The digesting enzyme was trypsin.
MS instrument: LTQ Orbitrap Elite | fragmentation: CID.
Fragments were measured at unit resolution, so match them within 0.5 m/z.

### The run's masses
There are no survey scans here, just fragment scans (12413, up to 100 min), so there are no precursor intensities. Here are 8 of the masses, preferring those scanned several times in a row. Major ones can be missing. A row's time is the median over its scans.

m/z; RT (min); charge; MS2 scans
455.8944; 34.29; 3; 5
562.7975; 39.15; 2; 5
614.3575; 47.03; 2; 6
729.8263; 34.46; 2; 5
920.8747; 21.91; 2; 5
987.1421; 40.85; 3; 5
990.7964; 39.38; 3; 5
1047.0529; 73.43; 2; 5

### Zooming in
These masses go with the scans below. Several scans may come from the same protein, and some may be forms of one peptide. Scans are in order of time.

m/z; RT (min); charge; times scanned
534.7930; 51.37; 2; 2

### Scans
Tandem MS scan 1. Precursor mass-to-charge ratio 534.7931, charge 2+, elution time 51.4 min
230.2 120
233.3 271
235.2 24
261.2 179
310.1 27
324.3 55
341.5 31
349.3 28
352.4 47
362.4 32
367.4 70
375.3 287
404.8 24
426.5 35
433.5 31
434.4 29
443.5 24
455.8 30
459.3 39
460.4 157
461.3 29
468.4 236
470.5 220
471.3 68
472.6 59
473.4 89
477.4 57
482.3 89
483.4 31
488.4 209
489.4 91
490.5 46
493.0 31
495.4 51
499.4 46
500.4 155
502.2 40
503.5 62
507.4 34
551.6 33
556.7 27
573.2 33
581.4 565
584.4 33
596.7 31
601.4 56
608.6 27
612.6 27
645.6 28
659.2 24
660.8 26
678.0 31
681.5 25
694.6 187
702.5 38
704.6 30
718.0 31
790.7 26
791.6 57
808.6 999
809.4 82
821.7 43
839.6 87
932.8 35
Proposed peptide: QTHTLIAQ(deam)R
Est. probability: 95%
Peaks accounted for: 375.3 y3 | 488.4 y4 | 601.4 y5 | 702.5 y6 | 839.6 y7 | 230.2 b2 | 367.4 b3 | 468.4 b4 | 581.4 b5 | 694.6 b6 | 821.7 y7-18 | 349.3 b3-18 | 489.4 y4 iso1

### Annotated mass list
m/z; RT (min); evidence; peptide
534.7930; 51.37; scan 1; QTHTLIAQ(deam)R